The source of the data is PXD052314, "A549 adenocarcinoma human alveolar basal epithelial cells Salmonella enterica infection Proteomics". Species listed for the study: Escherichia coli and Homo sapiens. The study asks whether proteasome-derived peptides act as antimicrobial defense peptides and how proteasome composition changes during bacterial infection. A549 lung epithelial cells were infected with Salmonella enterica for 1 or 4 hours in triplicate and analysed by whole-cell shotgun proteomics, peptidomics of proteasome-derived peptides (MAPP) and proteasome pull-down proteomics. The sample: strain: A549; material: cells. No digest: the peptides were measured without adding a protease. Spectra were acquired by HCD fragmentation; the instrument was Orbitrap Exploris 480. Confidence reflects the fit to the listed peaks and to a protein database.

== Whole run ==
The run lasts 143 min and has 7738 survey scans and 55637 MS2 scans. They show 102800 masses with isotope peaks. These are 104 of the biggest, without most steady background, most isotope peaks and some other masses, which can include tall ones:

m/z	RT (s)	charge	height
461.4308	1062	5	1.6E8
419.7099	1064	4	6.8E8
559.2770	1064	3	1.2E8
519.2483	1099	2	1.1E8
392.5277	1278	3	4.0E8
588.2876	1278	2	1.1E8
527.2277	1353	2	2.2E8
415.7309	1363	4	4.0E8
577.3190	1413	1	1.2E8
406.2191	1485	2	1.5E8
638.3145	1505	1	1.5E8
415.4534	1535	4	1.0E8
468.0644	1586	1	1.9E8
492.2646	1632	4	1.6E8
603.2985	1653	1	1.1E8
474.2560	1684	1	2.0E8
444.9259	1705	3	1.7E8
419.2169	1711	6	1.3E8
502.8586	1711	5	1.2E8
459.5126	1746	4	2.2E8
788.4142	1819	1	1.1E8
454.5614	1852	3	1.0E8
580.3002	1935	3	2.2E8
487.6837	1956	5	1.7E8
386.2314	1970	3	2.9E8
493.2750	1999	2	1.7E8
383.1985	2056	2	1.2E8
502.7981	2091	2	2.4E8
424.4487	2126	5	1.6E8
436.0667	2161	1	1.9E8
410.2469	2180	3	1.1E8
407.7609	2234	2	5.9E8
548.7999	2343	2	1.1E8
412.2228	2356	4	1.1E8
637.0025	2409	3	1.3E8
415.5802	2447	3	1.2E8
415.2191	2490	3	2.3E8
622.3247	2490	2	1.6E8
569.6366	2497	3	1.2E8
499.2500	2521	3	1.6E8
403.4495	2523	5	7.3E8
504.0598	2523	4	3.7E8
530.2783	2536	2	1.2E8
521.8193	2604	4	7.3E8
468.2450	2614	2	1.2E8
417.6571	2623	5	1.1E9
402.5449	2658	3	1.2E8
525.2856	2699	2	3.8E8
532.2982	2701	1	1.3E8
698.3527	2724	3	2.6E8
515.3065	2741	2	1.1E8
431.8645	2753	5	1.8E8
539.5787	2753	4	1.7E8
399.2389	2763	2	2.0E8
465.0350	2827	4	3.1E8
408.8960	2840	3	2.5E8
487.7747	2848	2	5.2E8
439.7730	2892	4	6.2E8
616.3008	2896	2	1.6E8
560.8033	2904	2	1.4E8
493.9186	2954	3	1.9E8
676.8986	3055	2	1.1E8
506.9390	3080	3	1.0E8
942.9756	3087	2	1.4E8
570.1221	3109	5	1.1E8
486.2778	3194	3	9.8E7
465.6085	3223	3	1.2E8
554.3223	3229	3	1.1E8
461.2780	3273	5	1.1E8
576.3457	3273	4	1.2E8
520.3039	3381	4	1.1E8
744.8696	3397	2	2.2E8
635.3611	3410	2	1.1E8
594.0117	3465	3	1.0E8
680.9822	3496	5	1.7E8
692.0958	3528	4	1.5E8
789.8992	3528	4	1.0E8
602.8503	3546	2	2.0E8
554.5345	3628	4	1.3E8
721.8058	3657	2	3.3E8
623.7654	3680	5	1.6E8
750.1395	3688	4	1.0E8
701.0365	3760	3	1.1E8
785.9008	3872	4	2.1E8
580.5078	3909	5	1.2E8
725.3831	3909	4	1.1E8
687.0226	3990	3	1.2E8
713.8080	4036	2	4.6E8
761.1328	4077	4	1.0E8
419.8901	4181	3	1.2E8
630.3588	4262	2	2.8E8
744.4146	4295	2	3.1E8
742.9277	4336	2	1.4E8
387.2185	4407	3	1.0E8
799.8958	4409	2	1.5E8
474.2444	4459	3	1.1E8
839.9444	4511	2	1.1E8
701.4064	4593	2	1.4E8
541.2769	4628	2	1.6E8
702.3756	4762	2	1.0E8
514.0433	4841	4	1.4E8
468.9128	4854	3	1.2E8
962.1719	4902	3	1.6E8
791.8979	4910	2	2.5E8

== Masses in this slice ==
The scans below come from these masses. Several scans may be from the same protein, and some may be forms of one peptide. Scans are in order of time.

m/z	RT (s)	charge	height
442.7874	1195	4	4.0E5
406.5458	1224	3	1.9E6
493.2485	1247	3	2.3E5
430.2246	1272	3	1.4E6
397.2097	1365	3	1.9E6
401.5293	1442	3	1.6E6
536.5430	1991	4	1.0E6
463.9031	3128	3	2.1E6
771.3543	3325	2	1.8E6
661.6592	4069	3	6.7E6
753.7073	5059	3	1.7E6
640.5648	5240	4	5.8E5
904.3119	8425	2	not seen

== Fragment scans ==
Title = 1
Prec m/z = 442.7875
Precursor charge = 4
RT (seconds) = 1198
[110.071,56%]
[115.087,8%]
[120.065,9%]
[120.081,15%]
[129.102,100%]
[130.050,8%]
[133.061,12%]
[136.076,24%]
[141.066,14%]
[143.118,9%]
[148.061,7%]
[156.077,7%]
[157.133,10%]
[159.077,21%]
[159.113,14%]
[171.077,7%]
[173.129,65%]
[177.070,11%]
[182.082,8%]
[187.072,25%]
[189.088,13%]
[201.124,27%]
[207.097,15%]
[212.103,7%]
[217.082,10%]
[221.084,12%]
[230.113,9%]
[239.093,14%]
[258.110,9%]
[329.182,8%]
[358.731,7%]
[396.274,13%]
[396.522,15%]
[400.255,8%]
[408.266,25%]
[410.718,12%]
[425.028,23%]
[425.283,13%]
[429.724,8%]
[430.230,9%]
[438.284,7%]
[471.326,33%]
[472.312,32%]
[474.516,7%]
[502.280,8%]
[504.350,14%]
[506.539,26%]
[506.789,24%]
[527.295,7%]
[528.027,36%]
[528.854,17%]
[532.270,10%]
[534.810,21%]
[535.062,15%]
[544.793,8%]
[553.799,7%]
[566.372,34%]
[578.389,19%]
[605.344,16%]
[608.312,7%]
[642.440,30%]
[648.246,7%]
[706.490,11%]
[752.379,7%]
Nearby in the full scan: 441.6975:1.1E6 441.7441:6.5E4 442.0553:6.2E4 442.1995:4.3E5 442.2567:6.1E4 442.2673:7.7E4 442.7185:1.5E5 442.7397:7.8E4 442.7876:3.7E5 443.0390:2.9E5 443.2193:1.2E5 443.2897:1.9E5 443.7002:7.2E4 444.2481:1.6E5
Peptide: ADAVKKVIKVGKVRTR
How sure: 99%
From: Isocitrate dehydrogenase [NAD] subunit beta, mitochondrial (IDH3B, O43837)
Peak labels: 159.077 [a2]; 187.072 [b2]; 230.113 [a3]; 258.110 [b3]; 358.731 [y6(2+)]; 396.274 [y14(4+)]; 396.522 [y14(4+) isotope]; 408.266 [y7(2+)]; 425.028 [y15(4+)]; 438.284 [p-H2O(4+)]; 471.326 [y12(3+)]; 472.312 [y8(2+)]; 504.350 [y13(3+)]; 528.027 [y14(3+)]; 528.854 [y9(2+)]; 566.372 [y15(3+)]; 578.389 [y10(2+)]; 642.440 [y11(2+)]; 706.490 [y12(2+)]

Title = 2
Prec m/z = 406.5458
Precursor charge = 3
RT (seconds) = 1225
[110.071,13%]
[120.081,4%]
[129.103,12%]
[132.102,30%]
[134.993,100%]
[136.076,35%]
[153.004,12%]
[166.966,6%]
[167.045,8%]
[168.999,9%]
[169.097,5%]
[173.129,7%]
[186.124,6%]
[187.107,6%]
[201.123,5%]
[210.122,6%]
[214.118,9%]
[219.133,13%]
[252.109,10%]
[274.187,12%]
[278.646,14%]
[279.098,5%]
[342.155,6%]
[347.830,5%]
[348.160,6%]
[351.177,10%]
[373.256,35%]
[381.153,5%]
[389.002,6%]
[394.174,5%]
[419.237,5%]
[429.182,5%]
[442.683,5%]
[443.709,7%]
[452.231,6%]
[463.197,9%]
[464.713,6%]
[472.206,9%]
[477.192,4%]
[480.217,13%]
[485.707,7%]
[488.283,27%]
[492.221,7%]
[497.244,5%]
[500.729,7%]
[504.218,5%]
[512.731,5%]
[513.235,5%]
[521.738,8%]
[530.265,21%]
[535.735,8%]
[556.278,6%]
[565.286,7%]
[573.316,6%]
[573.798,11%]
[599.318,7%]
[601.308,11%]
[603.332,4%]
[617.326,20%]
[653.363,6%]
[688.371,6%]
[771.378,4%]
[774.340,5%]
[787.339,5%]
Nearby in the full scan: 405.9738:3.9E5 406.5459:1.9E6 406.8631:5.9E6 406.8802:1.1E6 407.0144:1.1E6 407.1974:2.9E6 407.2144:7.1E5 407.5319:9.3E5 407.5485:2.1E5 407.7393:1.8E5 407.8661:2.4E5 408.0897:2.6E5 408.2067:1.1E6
Peptide: ASRSQAEDVRV
How sure: 99%
From: Isocitrate dehydrogenase [NAD] subunit beta, mitochondrial (IDH3B, O43837)
Peak labels: 274.187 [y2]; 373.256 [y3]; 452.231 [y8(2+)]; 488.283 [y4]; 530.265 [b5]; 565.286 [y10-NH3(2+)]; 573.798 [y10(2+)]; 599.318 [y5-H2O]; 601.308 [b6]; 617.326 [y5]

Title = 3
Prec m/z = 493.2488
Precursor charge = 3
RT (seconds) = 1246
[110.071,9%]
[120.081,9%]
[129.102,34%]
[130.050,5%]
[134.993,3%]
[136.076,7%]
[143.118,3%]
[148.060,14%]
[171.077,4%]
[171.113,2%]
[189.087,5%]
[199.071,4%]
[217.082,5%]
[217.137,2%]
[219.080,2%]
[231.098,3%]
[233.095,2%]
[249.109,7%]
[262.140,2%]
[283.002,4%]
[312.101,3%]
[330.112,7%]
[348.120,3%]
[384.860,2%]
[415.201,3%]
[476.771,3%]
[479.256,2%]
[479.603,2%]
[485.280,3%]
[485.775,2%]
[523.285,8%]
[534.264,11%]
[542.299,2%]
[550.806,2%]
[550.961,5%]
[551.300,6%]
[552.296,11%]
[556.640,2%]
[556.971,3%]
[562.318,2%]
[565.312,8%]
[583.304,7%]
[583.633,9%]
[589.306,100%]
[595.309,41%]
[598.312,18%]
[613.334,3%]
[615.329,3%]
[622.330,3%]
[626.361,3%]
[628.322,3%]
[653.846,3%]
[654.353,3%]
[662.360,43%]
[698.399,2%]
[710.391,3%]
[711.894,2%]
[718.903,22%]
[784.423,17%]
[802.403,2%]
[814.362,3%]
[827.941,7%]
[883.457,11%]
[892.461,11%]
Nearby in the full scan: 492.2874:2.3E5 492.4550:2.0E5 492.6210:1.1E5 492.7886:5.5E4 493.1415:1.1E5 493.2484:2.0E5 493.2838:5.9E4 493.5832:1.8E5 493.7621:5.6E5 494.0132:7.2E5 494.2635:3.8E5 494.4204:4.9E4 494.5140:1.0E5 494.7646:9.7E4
Peptide: VAKEARNVTMETE
How sure: 90%
From: Signal recognition particle 9 kDa protein (SRP9, P49458)
Peak labels: 130.050 [y1-H2O]; 143.118 [a2]; 148.060 [y1]; 171.113 [b2]; 231.098 [y2-H2O]; 249.109 [y2]; 476.771 [b9-NH3(2+)]; 485.280 [b9(2+)]; 550.806 [b10(2+)]; 615.329 [b11(2+)]

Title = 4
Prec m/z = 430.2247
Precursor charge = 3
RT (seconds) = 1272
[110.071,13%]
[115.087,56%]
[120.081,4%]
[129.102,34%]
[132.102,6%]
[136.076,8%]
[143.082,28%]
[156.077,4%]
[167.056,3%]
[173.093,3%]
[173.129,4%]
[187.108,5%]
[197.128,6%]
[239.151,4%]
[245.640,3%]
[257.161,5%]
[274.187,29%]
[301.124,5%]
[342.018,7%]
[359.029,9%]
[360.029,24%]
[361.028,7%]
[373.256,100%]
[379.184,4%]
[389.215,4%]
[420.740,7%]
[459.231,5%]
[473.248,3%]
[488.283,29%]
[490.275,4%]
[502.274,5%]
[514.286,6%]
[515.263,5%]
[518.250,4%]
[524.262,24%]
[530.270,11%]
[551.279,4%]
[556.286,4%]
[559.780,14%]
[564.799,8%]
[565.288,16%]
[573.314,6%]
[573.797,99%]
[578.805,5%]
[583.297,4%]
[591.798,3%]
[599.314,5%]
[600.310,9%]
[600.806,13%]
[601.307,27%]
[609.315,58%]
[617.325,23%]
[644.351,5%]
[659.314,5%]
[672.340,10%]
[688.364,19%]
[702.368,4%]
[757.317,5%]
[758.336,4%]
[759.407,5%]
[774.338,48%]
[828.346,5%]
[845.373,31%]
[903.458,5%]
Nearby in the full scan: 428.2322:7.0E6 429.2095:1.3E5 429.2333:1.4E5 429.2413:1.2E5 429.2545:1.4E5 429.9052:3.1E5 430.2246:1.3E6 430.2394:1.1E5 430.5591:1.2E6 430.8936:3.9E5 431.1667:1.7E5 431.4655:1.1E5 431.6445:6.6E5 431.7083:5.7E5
Against scan 2, the neutral mass is about 71.04 Da heavier. Recurring here: scan 2's y2, y3, y4, y5 and y10(2+). Shifted by that mass: that scan's b5 to 601.307 (b6 here), b6 to 672.340 (b7 here).
Peptide: AASRSQAEDVRV
How sure: 99%
From: Isocitrate dehydrogenase [NAD] subunit beta, mitochondrial (IDH3B, O43837)
Peak labels: 115.087 [a2]; 143.082 [b2]; 257.161 [y2-NH3]; 274.187 [y2]; 373.256 [y3]; 459.231 [SRSQ internal]; 473.248 [b5]; 488.283 [y4]; 565.288 [y10-NH3(2+)]; 573.314 [a6]; 573.797 [y10(2+)]; 583.297 [b6-H2O]; 599.314 [y5-H2O]; 600.806 [y11-NH3(2+)]; 601.307 [b6]; 609.315 [y11(2+)]; 617.325 [y5]; 644.351 [a7]; 672.340 [b7]; 688.364 [y6]; 903.458 [y8]

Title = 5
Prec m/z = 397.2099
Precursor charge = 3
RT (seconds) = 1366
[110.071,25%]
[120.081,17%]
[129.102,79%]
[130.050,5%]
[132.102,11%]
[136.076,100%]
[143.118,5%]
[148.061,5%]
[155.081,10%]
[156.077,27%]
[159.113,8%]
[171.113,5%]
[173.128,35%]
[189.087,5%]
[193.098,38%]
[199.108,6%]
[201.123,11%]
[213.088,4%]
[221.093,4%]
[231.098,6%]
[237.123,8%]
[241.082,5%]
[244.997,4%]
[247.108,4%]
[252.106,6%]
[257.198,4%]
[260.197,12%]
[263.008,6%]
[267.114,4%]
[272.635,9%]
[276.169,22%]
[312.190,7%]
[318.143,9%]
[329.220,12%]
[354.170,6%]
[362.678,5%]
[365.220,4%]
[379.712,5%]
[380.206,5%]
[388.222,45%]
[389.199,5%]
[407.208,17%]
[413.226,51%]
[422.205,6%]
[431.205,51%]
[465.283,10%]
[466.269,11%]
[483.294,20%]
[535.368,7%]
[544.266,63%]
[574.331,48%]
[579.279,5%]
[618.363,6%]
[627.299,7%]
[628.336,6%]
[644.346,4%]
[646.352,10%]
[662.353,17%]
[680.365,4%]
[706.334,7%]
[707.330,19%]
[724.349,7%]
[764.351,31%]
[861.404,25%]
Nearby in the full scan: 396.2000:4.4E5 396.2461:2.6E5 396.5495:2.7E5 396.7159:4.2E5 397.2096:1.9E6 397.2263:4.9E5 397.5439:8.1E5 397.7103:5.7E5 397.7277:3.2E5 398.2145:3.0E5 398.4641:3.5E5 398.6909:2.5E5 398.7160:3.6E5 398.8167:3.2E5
Peptide: KSLPGYMTRH
How sure: 99%
From: Isocitrate dehydrogenase [NAD] subunit beta, mitochondrial (IDH3B, O43837)
Peak labels: 110.071 [immonium H]; 136.076 [immonium Y]; 155.081 [PG internal]; 156.077 [y1]; 173.128 [SL-CO internal]; 193.098 [GY-CO internal]; 199.108 [b2-NH3]; 201.123 [SL internal]; 221.093 [GY internal]; 272.635 [y4(2+)]; 312.190 [b3-NH3]; 318.143 [PGY internal]; 329.220 [b3]; 354.170 [y5(2+)]; 389.199 [b7(2+)]; 413.226 [y3]; 422.205 [y7-H2O(2+)]; 431.205 [y7(2+)]; 465.283 [b5-H2O]; 466.269 [b5-NH3]; 483.294 [b5]; 544.266 [y4]; 618.363 [a6]; 646.352 [b6]; 706.334 [PGYMTR internal]; 707.330 [y5]; 764.351 [y6]; 861.404 [y7]

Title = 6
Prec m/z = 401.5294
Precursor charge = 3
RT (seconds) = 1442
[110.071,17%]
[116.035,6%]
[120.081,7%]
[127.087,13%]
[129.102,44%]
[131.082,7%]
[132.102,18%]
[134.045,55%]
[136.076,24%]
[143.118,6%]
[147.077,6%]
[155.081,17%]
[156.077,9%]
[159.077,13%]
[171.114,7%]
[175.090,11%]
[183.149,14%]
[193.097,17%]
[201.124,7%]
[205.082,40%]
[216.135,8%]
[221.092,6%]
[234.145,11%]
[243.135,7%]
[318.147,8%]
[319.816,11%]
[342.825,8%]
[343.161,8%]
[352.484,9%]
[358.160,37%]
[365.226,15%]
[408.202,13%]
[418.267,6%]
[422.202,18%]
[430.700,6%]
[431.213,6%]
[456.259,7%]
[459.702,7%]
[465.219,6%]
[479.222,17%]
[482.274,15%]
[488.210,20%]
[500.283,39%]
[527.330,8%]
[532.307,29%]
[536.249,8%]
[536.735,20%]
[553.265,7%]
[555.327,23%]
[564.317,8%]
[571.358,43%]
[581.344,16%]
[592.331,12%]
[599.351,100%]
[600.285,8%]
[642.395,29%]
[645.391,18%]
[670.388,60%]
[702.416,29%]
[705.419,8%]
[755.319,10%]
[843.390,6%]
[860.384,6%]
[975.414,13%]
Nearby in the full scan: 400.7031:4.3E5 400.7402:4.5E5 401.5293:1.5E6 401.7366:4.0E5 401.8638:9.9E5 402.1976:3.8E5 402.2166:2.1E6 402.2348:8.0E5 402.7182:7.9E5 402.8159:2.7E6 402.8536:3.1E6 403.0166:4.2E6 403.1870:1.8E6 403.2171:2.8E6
Peptide: PGYMTRHNNL
How sure: 90%
From: Isocitrate dehydrogenase [NAD] subunit beta, mitochondrial (IDH3B, O43837)
Peak labels: 110.071 [immonium H]; 127.087 [a2]; 132.102 [y1]; 136.076 [immonium Y]; 155.081 [b2]; 318.147 [b3]; 343.161 [y3-NH3]; 422.202 [b7(2+)]; 479.222 [b8(2+)]; 536.249 [b9(2+)]; 553.265 [y9(2+)]; 843.390 [b7]

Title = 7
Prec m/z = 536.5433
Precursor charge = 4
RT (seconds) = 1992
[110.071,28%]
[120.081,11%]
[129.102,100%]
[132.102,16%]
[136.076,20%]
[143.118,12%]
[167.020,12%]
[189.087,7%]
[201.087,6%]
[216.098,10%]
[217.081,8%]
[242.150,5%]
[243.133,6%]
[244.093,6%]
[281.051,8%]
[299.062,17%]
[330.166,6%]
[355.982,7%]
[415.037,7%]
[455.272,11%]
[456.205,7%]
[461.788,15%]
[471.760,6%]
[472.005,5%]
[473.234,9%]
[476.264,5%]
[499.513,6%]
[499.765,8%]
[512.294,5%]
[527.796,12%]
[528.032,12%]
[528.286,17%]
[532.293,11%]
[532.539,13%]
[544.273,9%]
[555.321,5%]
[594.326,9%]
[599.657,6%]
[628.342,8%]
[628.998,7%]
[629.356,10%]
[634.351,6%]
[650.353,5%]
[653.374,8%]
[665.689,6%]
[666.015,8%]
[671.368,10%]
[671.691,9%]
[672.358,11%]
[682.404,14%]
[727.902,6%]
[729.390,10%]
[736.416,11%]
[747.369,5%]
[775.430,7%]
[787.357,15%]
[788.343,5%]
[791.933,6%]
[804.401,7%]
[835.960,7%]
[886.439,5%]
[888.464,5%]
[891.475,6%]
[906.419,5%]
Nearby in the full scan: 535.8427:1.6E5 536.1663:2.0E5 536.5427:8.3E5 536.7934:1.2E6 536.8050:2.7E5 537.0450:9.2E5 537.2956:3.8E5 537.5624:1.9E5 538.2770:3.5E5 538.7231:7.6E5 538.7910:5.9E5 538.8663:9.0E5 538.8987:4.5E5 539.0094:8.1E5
Peptide: KTDQAQDVKKIEKFHSQL
How sure: 99%
From: Signal recognition particle 9 kDa protein (SRP9, P49458)
Peak labels: 110.071 [immonium H]; 120.081 [immonium F]; 132.102 [y1]; 242.150 [y2-H2O]; 243.133 [y2-NH3]; 330.166 [y3-NH3]; 456.205 [b4-NH3]; 473.234 [b4]; 532.293 [p-NH3(4+)]; 532.539 [p-NH3(4+) isotope]; 544.273 [b5]; 599.657 [b15(3+)]; 628.342 [b11(2+)]; 671.368 [b17(3+)]; 672.358 [y17(3+)]; 727.902 [y12-NH3(2+)]; 736.416 [y12(2+)]; 787.357 [b7]; 791.933 [y13-NH3(2+)]; 835.960 [y14(2+)]; 886.439 [b8]; 888.464 [y7]; 891.475 [y15-NH3(2+)]

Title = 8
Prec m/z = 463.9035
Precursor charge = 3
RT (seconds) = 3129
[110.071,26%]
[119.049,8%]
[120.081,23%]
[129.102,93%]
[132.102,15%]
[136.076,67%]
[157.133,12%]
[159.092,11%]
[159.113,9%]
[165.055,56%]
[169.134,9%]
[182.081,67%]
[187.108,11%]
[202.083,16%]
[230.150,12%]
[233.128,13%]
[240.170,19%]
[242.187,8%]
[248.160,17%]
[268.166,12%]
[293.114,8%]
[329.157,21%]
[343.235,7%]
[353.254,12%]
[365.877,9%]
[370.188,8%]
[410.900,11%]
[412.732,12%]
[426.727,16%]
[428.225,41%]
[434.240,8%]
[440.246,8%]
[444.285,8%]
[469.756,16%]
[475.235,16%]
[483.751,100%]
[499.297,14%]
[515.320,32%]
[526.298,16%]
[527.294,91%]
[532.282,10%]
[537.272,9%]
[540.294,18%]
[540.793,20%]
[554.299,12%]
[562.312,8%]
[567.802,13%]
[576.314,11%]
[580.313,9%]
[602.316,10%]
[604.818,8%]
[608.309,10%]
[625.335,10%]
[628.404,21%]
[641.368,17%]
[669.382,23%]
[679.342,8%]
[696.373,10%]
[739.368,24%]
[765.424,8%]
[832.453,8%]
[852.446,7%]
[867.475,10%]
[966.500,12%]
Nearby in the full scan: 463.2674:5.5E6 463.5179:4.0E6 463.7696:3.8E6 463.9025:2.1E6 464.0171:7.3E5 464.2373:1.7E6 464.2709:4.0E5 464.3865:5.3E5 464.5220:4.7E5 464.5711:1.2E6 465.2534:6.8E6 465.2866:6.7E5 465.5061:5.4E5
Peptide: SNMLRHLNLEY
How sure: 99%
From: Isocitrate dehydrogenase [NAD] subunit beta, mitochondrial (IDH3B, O43837)
Peak labels: 110.071 [immonium H]; 136.076 [immonium Y]; 182.081 [y1]; 202.083 [b2]; 293.114 [y2-H2O]; 370.188 [b6(2+)]; 426.727 [b7(2+)]; 475.235 [b8-NH3(2+)]; 483.751 [b8(2+)]; 540.294 [b9(2+)]; 540.793 [b9(2+) isotope]; 602.316 [b5]; 604.818 [b10(2+)]; 739.368 [b6]; 852.446 [b7]; 966.500 [b8]

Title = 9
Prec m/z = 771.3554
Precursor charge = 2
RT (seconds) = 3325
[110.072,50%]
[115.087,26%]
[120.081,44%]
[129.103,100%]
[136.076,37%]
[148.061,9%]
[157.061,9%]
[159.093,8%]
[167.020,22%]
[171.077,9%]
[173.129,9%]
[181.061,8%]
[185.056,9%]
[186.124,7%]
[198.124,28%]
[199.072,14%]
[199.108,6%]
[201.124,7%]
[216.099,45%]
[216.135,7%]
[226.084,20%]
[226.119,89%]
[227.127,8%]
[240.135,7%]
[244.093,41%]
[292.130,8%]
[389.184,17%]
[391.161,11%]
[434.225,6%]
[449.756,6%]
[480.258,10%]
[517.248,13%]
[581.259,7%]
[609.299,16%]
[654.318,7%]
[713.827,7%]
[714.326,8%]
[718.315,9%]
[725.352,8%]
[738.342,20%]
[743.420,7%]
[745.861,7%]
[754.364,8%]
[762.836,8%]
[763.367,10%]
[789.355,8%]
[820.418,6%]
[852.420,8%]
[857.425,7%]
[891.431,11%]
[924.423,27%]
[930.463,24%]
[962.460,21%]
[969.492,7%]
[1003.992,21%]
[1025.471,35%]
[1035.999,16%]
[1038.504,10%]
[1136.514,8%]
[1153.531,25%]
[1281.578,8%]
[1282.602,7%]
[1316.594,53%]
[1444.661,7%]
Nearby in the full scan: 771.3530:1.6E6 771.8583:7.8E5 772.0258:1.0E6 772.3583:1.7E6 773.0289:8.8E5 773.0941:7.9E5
Peptide: PQYQTWEEFSRA
How sure: 99%
From: Signal recognition particle 9 kDa protein (SRP9, P49458)
Peak labels: 120.081 [immonium F]; 136.076 [immonium Y]; 159.093 [immonium W]; 198.124 [a2]; 226.119 [b2]; 292.130 [QY internal]; 389.184 [b3]; 480.258 [y4]; 609.299 [y5]; 713.827 [y11-H2O(2+)]; 714.326 [y11-H2O(2+) isotope]; 718.315 [b11-NH3(2+)]; 738.342 [y6]; 762.836 [p-NH3(2+)]; 924.423 [y7]; 1025.471 [y8]; 1136.514 [y9-NH3]; 1153.531 [y9]; 1316.594 [y10]; 1444.661 [y11]
Probably mixed in: NEFGYSNRVVDLMAHM(+15.99)ASKE (3+, m/z 772.02): 148.061 [y1]; 244.093 [b2]; 391.161 [b3]; 434.225 [y4]; 581.259 [y5]; 789.355 [y7]

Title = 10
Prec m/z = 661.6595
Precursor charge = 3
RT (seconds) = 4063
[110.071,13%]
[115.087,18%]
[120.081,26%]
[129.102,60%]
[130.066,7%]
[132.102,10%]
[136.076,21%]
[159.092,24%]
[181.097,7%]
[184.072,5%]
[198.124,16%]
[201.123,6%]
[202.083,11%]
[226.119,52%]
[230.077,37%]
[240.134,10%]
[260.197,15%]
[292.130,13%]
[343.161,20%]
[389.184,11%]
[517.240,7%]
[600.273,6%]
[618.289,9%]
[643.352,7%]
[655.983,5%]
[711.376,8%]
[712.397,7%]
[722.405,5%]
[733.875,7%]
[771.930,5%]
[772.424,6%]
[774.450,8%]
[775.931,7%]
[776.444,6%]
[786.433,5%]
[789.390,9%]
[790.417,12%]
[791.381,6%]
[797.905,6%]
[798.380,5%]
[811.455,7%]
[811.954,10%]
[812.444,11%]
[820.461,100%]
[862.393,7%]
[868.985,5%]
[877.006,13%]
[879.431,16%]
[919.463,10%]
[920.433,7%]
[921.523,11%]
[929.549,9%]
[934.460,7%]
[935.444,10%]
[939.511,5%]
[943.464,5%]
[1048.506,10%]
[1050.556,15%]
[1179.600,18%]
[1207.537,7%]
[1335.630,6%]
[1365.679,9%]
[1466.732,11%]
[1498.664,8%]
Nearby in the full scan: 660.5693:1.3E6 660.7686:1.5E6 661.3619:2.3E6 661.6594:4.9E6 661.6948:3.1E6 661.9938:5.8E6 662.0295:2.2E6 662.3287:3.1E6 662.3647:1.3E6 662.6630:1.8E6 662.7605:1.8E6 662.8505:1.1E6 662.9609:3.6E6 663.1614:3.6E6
Relative to scan 9, the neutral mass is about 441.26 Da heavier. Shared peaks include that scan's b2 and b3. Shifted by that mass: that scan's y4 to 921.523 (y8 here), y5 to 1050.556 (y9 here), y6 to 1179.600 (y10 here), y7 to 1365.679 (y11 here), y8 to 1466.732 (y12 here).
Peptide: PQYQTWEEFSRAAEKL
How sure: 99%
From: Signal recognition particle 9 kDa protein (SRP9, P49458)
Peak labels: 120.081 [immonium F]; 132.102 [y1]; 136.076 [immonium Y]; 159.092 [immonium W]; 198.124 [a2]; 226.119 [b2]; 260.197 [y2]; 389.184 [b3]; 517.240 [b4]; 600.273 [b5-H2O]; 618.289 [b5]; 655.983 [p-NH3(3+)]; 733.875 [y12(2+)]; 774.450 [y7]; 789.390 [y13-NH3(2+)]; 797.905 [y13(2+)]; 862.393 [b14(2+)]; 879.431 [y14(2+)]; 921.523 [y8]; 934.460 [y15-H2O(2+)]; 943.464 [y15(2+)]; 1050.556 [y9]; 1179.600 [y10]; 1365.679 [y11]; 1466.732 [y12]

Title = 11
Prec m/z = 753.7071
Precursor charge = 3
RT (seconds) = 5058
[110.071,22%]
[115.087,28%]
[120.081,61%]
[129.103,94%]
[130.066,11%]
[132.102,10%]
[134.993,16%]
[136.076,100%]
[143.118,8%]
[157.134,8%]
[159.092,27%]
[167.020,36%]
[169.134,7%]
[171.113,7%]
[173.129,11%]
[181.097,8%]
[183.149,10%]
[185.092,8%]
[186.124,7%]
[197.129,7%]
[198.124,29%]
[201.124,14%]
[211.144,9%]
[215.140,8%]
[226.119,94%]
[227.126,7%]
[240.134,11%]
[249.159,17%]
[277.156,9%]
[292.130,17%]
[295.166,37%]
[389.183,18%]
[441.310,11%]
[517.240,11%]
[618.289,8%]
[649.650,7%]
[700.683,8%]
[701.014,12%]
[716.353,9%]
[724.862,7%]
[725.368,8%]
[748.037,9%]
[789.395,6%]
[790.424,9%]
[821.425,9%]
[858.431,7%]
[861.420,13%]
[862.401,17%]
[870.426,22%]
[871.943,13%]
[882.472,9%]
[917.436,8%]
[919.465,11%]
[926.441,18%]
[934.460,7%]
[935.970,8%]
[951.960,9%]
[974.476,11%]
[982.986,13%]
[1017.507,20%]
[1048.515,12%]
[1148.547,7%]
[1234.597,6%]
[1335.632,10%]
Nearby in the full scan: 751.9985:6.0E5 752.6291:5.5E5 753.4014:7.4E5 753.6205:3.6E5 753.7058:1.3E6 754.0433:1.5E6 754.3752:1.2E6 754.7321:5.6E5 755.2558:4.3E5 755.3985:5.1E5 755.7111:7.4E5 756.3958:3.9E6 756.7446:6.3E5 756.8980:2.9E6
Relative to scan 10, this peptide measures about 276.14 Da heavier. The peaks in common include that scan's b2, b3, b4, b5, b14(2+) and y1. Shifted by that mass, divided by the ion's charge: scan 10's y12(2+) to 871.943 (y14(2+) here), y13(2+) to 935.970 (y15(2+) here), y14(2+) to 1017.507 (y16(2+) here).
Peptide: PQYQTWEEFSRAAEKLYL
How sure: 90%
From: Signal recognition particle 9 kDa protein (SRP9, P49458)
Peak labels: 120.081 [immonium F]; 132.102 [y1]; 136.076 [immonium Y]; 159.092 [immonium W]; 198.124 [a2]; 226.119 [b2]; 277.156 [y2-H2O]; 292.130 [QY internal]; 295.166 [y2]; 389.183 [b3]; 517.240 [b4]; 618.289 [b5]; 748.037 [p-NH3(3+)]; 821.425 [y13(2+)]; 862.401 [b14(2+)]; 871.943 [y14(2+)]; 917.436 [b15-H2O(2+)]; 926.441 [b15(2+)]; 935.970 [y15(2+)]; 974.476 [b16-NH3(2+)]; 982.986 [b16(2+)]; 1017.507 [y16(2+)]

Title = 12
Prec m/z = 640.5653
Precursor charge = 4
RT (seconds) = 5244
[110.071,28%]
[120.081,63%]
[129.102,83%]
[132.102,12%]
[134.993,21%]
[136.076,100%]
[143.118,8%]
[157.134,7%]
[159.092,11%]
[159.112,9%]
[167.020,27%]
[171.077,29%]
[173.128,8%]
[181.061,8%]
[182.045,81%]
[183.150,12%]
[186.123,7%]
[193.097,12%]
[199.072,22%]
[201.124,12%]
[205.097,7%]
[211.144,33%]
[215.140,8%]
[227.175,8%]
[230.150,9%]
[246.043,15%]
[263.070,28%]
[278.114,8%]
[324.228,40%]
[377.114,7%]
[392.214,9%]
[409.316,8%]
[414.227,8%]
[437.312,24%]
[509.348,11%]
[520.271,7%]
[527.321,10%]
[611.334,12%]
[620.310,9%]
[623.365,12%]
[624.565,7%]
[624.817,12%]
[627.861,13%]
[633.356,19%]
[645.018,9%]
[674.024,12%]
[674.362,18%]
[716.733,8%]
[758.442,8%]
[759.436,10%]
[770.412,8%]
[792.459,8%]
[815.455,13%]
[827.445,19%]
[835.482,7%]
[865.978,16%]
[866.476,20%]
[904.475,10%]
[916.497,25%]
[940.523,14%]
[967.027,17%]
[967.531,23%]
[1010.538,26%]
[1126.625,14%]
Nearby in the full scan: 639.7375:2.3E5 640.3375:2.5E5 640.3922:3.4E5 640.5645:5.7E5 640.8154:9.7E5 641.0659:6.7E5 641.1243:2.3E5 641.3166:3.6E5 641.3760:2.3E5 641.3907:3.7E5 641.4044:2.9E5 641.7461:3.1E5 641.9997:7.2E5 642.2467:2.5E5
Peptide: DM(+15.99)GGYSTTTDFIKSVIGHLQTKGS
How sure: 99%
From: Isocitrate dehydrogenase [NAD] subunit beta, mitochondrial (IDH3B, O43837)
Peak labels: 110.071 [immonium H]; 120.081 [immonium F]; 136.076 [immonium Y]; 199.072 [b2-CH4SO]; 263.070 [b2]; 278.114 [GGY internal]; 377.114 [b4]; 392.214 [y4]; 414.227 [y8(2+)]; 520.271 [y5]; 611.334 [y17(3+)]; 624.565 [p-CH4SO(4+)]; 624.817 [p-CH4SO(4+) isotope]; 627.861 [y12(2+)]; 633.356 [y6]; 645.018 [y18(3+)]; 674.024 [y19(3+)]; 674.362 [y19(3+) isotope]; 770.412 [y7]; 815.455 [y15(2+)]; 827.445 [y8]; 865.978 [y16(2+)]; 866.476 [y16(2+) isotope]; 916.497 [y17(2+)]; 940.523 [y9]; 967.027 [y18(2+)]; 967.531 [y18(2+) isotope]; 1010.538 [y19(2+)]; 1126.625 [y11]

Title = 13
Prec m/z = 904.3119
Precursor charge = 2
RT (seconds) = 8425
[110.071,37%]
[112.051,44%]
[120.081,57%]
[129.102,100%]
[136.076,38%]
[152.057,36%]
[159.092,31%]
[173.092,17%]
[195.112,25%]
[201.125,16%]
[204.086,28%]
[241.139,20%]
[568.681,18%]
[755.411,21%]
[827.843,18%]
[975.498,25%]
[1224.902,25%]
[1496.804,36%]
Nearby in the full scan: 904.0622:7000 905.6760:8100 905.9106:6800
Peptide: unassigned

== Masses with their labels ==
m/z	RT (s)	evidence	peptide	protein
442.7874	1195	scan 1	ADAVKKVIKVGKVRTR	IDH3B
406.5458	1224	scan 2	ASRSQAEDVRV	IDH3B
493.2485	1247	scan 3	VAKEARNVTMETE	SRP9
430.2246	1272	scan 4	AASRSQAEDVRV	IDH3B
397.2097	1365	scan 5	KSLPGYMTRH	IDH3B
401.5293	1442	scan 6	PGYMTRHNNL	IDH3B
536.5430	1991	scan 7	KTDQAQDVKKIEKFHSQL	SRP9
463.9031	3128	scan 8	SNMLRHLNLEY	IDH3B
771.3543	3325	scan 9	PQYQTWEEFSRA	SRP9
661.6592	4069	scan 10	PQYQTWEEFSRAAEKL	SRP9
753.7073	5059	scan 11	PQYQTWEEFSRAAEKLYL	SRP9
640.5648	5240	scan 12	DM(+15.99)GGYSTTTDFIKSVIGHLQTKGS	IDH3B
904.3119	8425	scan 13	unlabelled	-

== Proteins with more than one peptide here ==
- Scans 1, 2, 4, 5, 6, 8 and 12: 7 peptides of Isocitrate dehydrogenase [NAD] subunit beta, mitochondrial (IDH3B, O43837). These scans cover residues 34-45, 146-158, 330-340 and 346-385 of its 385 residues.
- Scans 3, 7, 9, 10 and 11: 5 peptides of Signal recognition particle 9 kDa protein (SRP9, P49458). These scans cover residues 2-19, 52-69 and 74-86 of its 86 residues.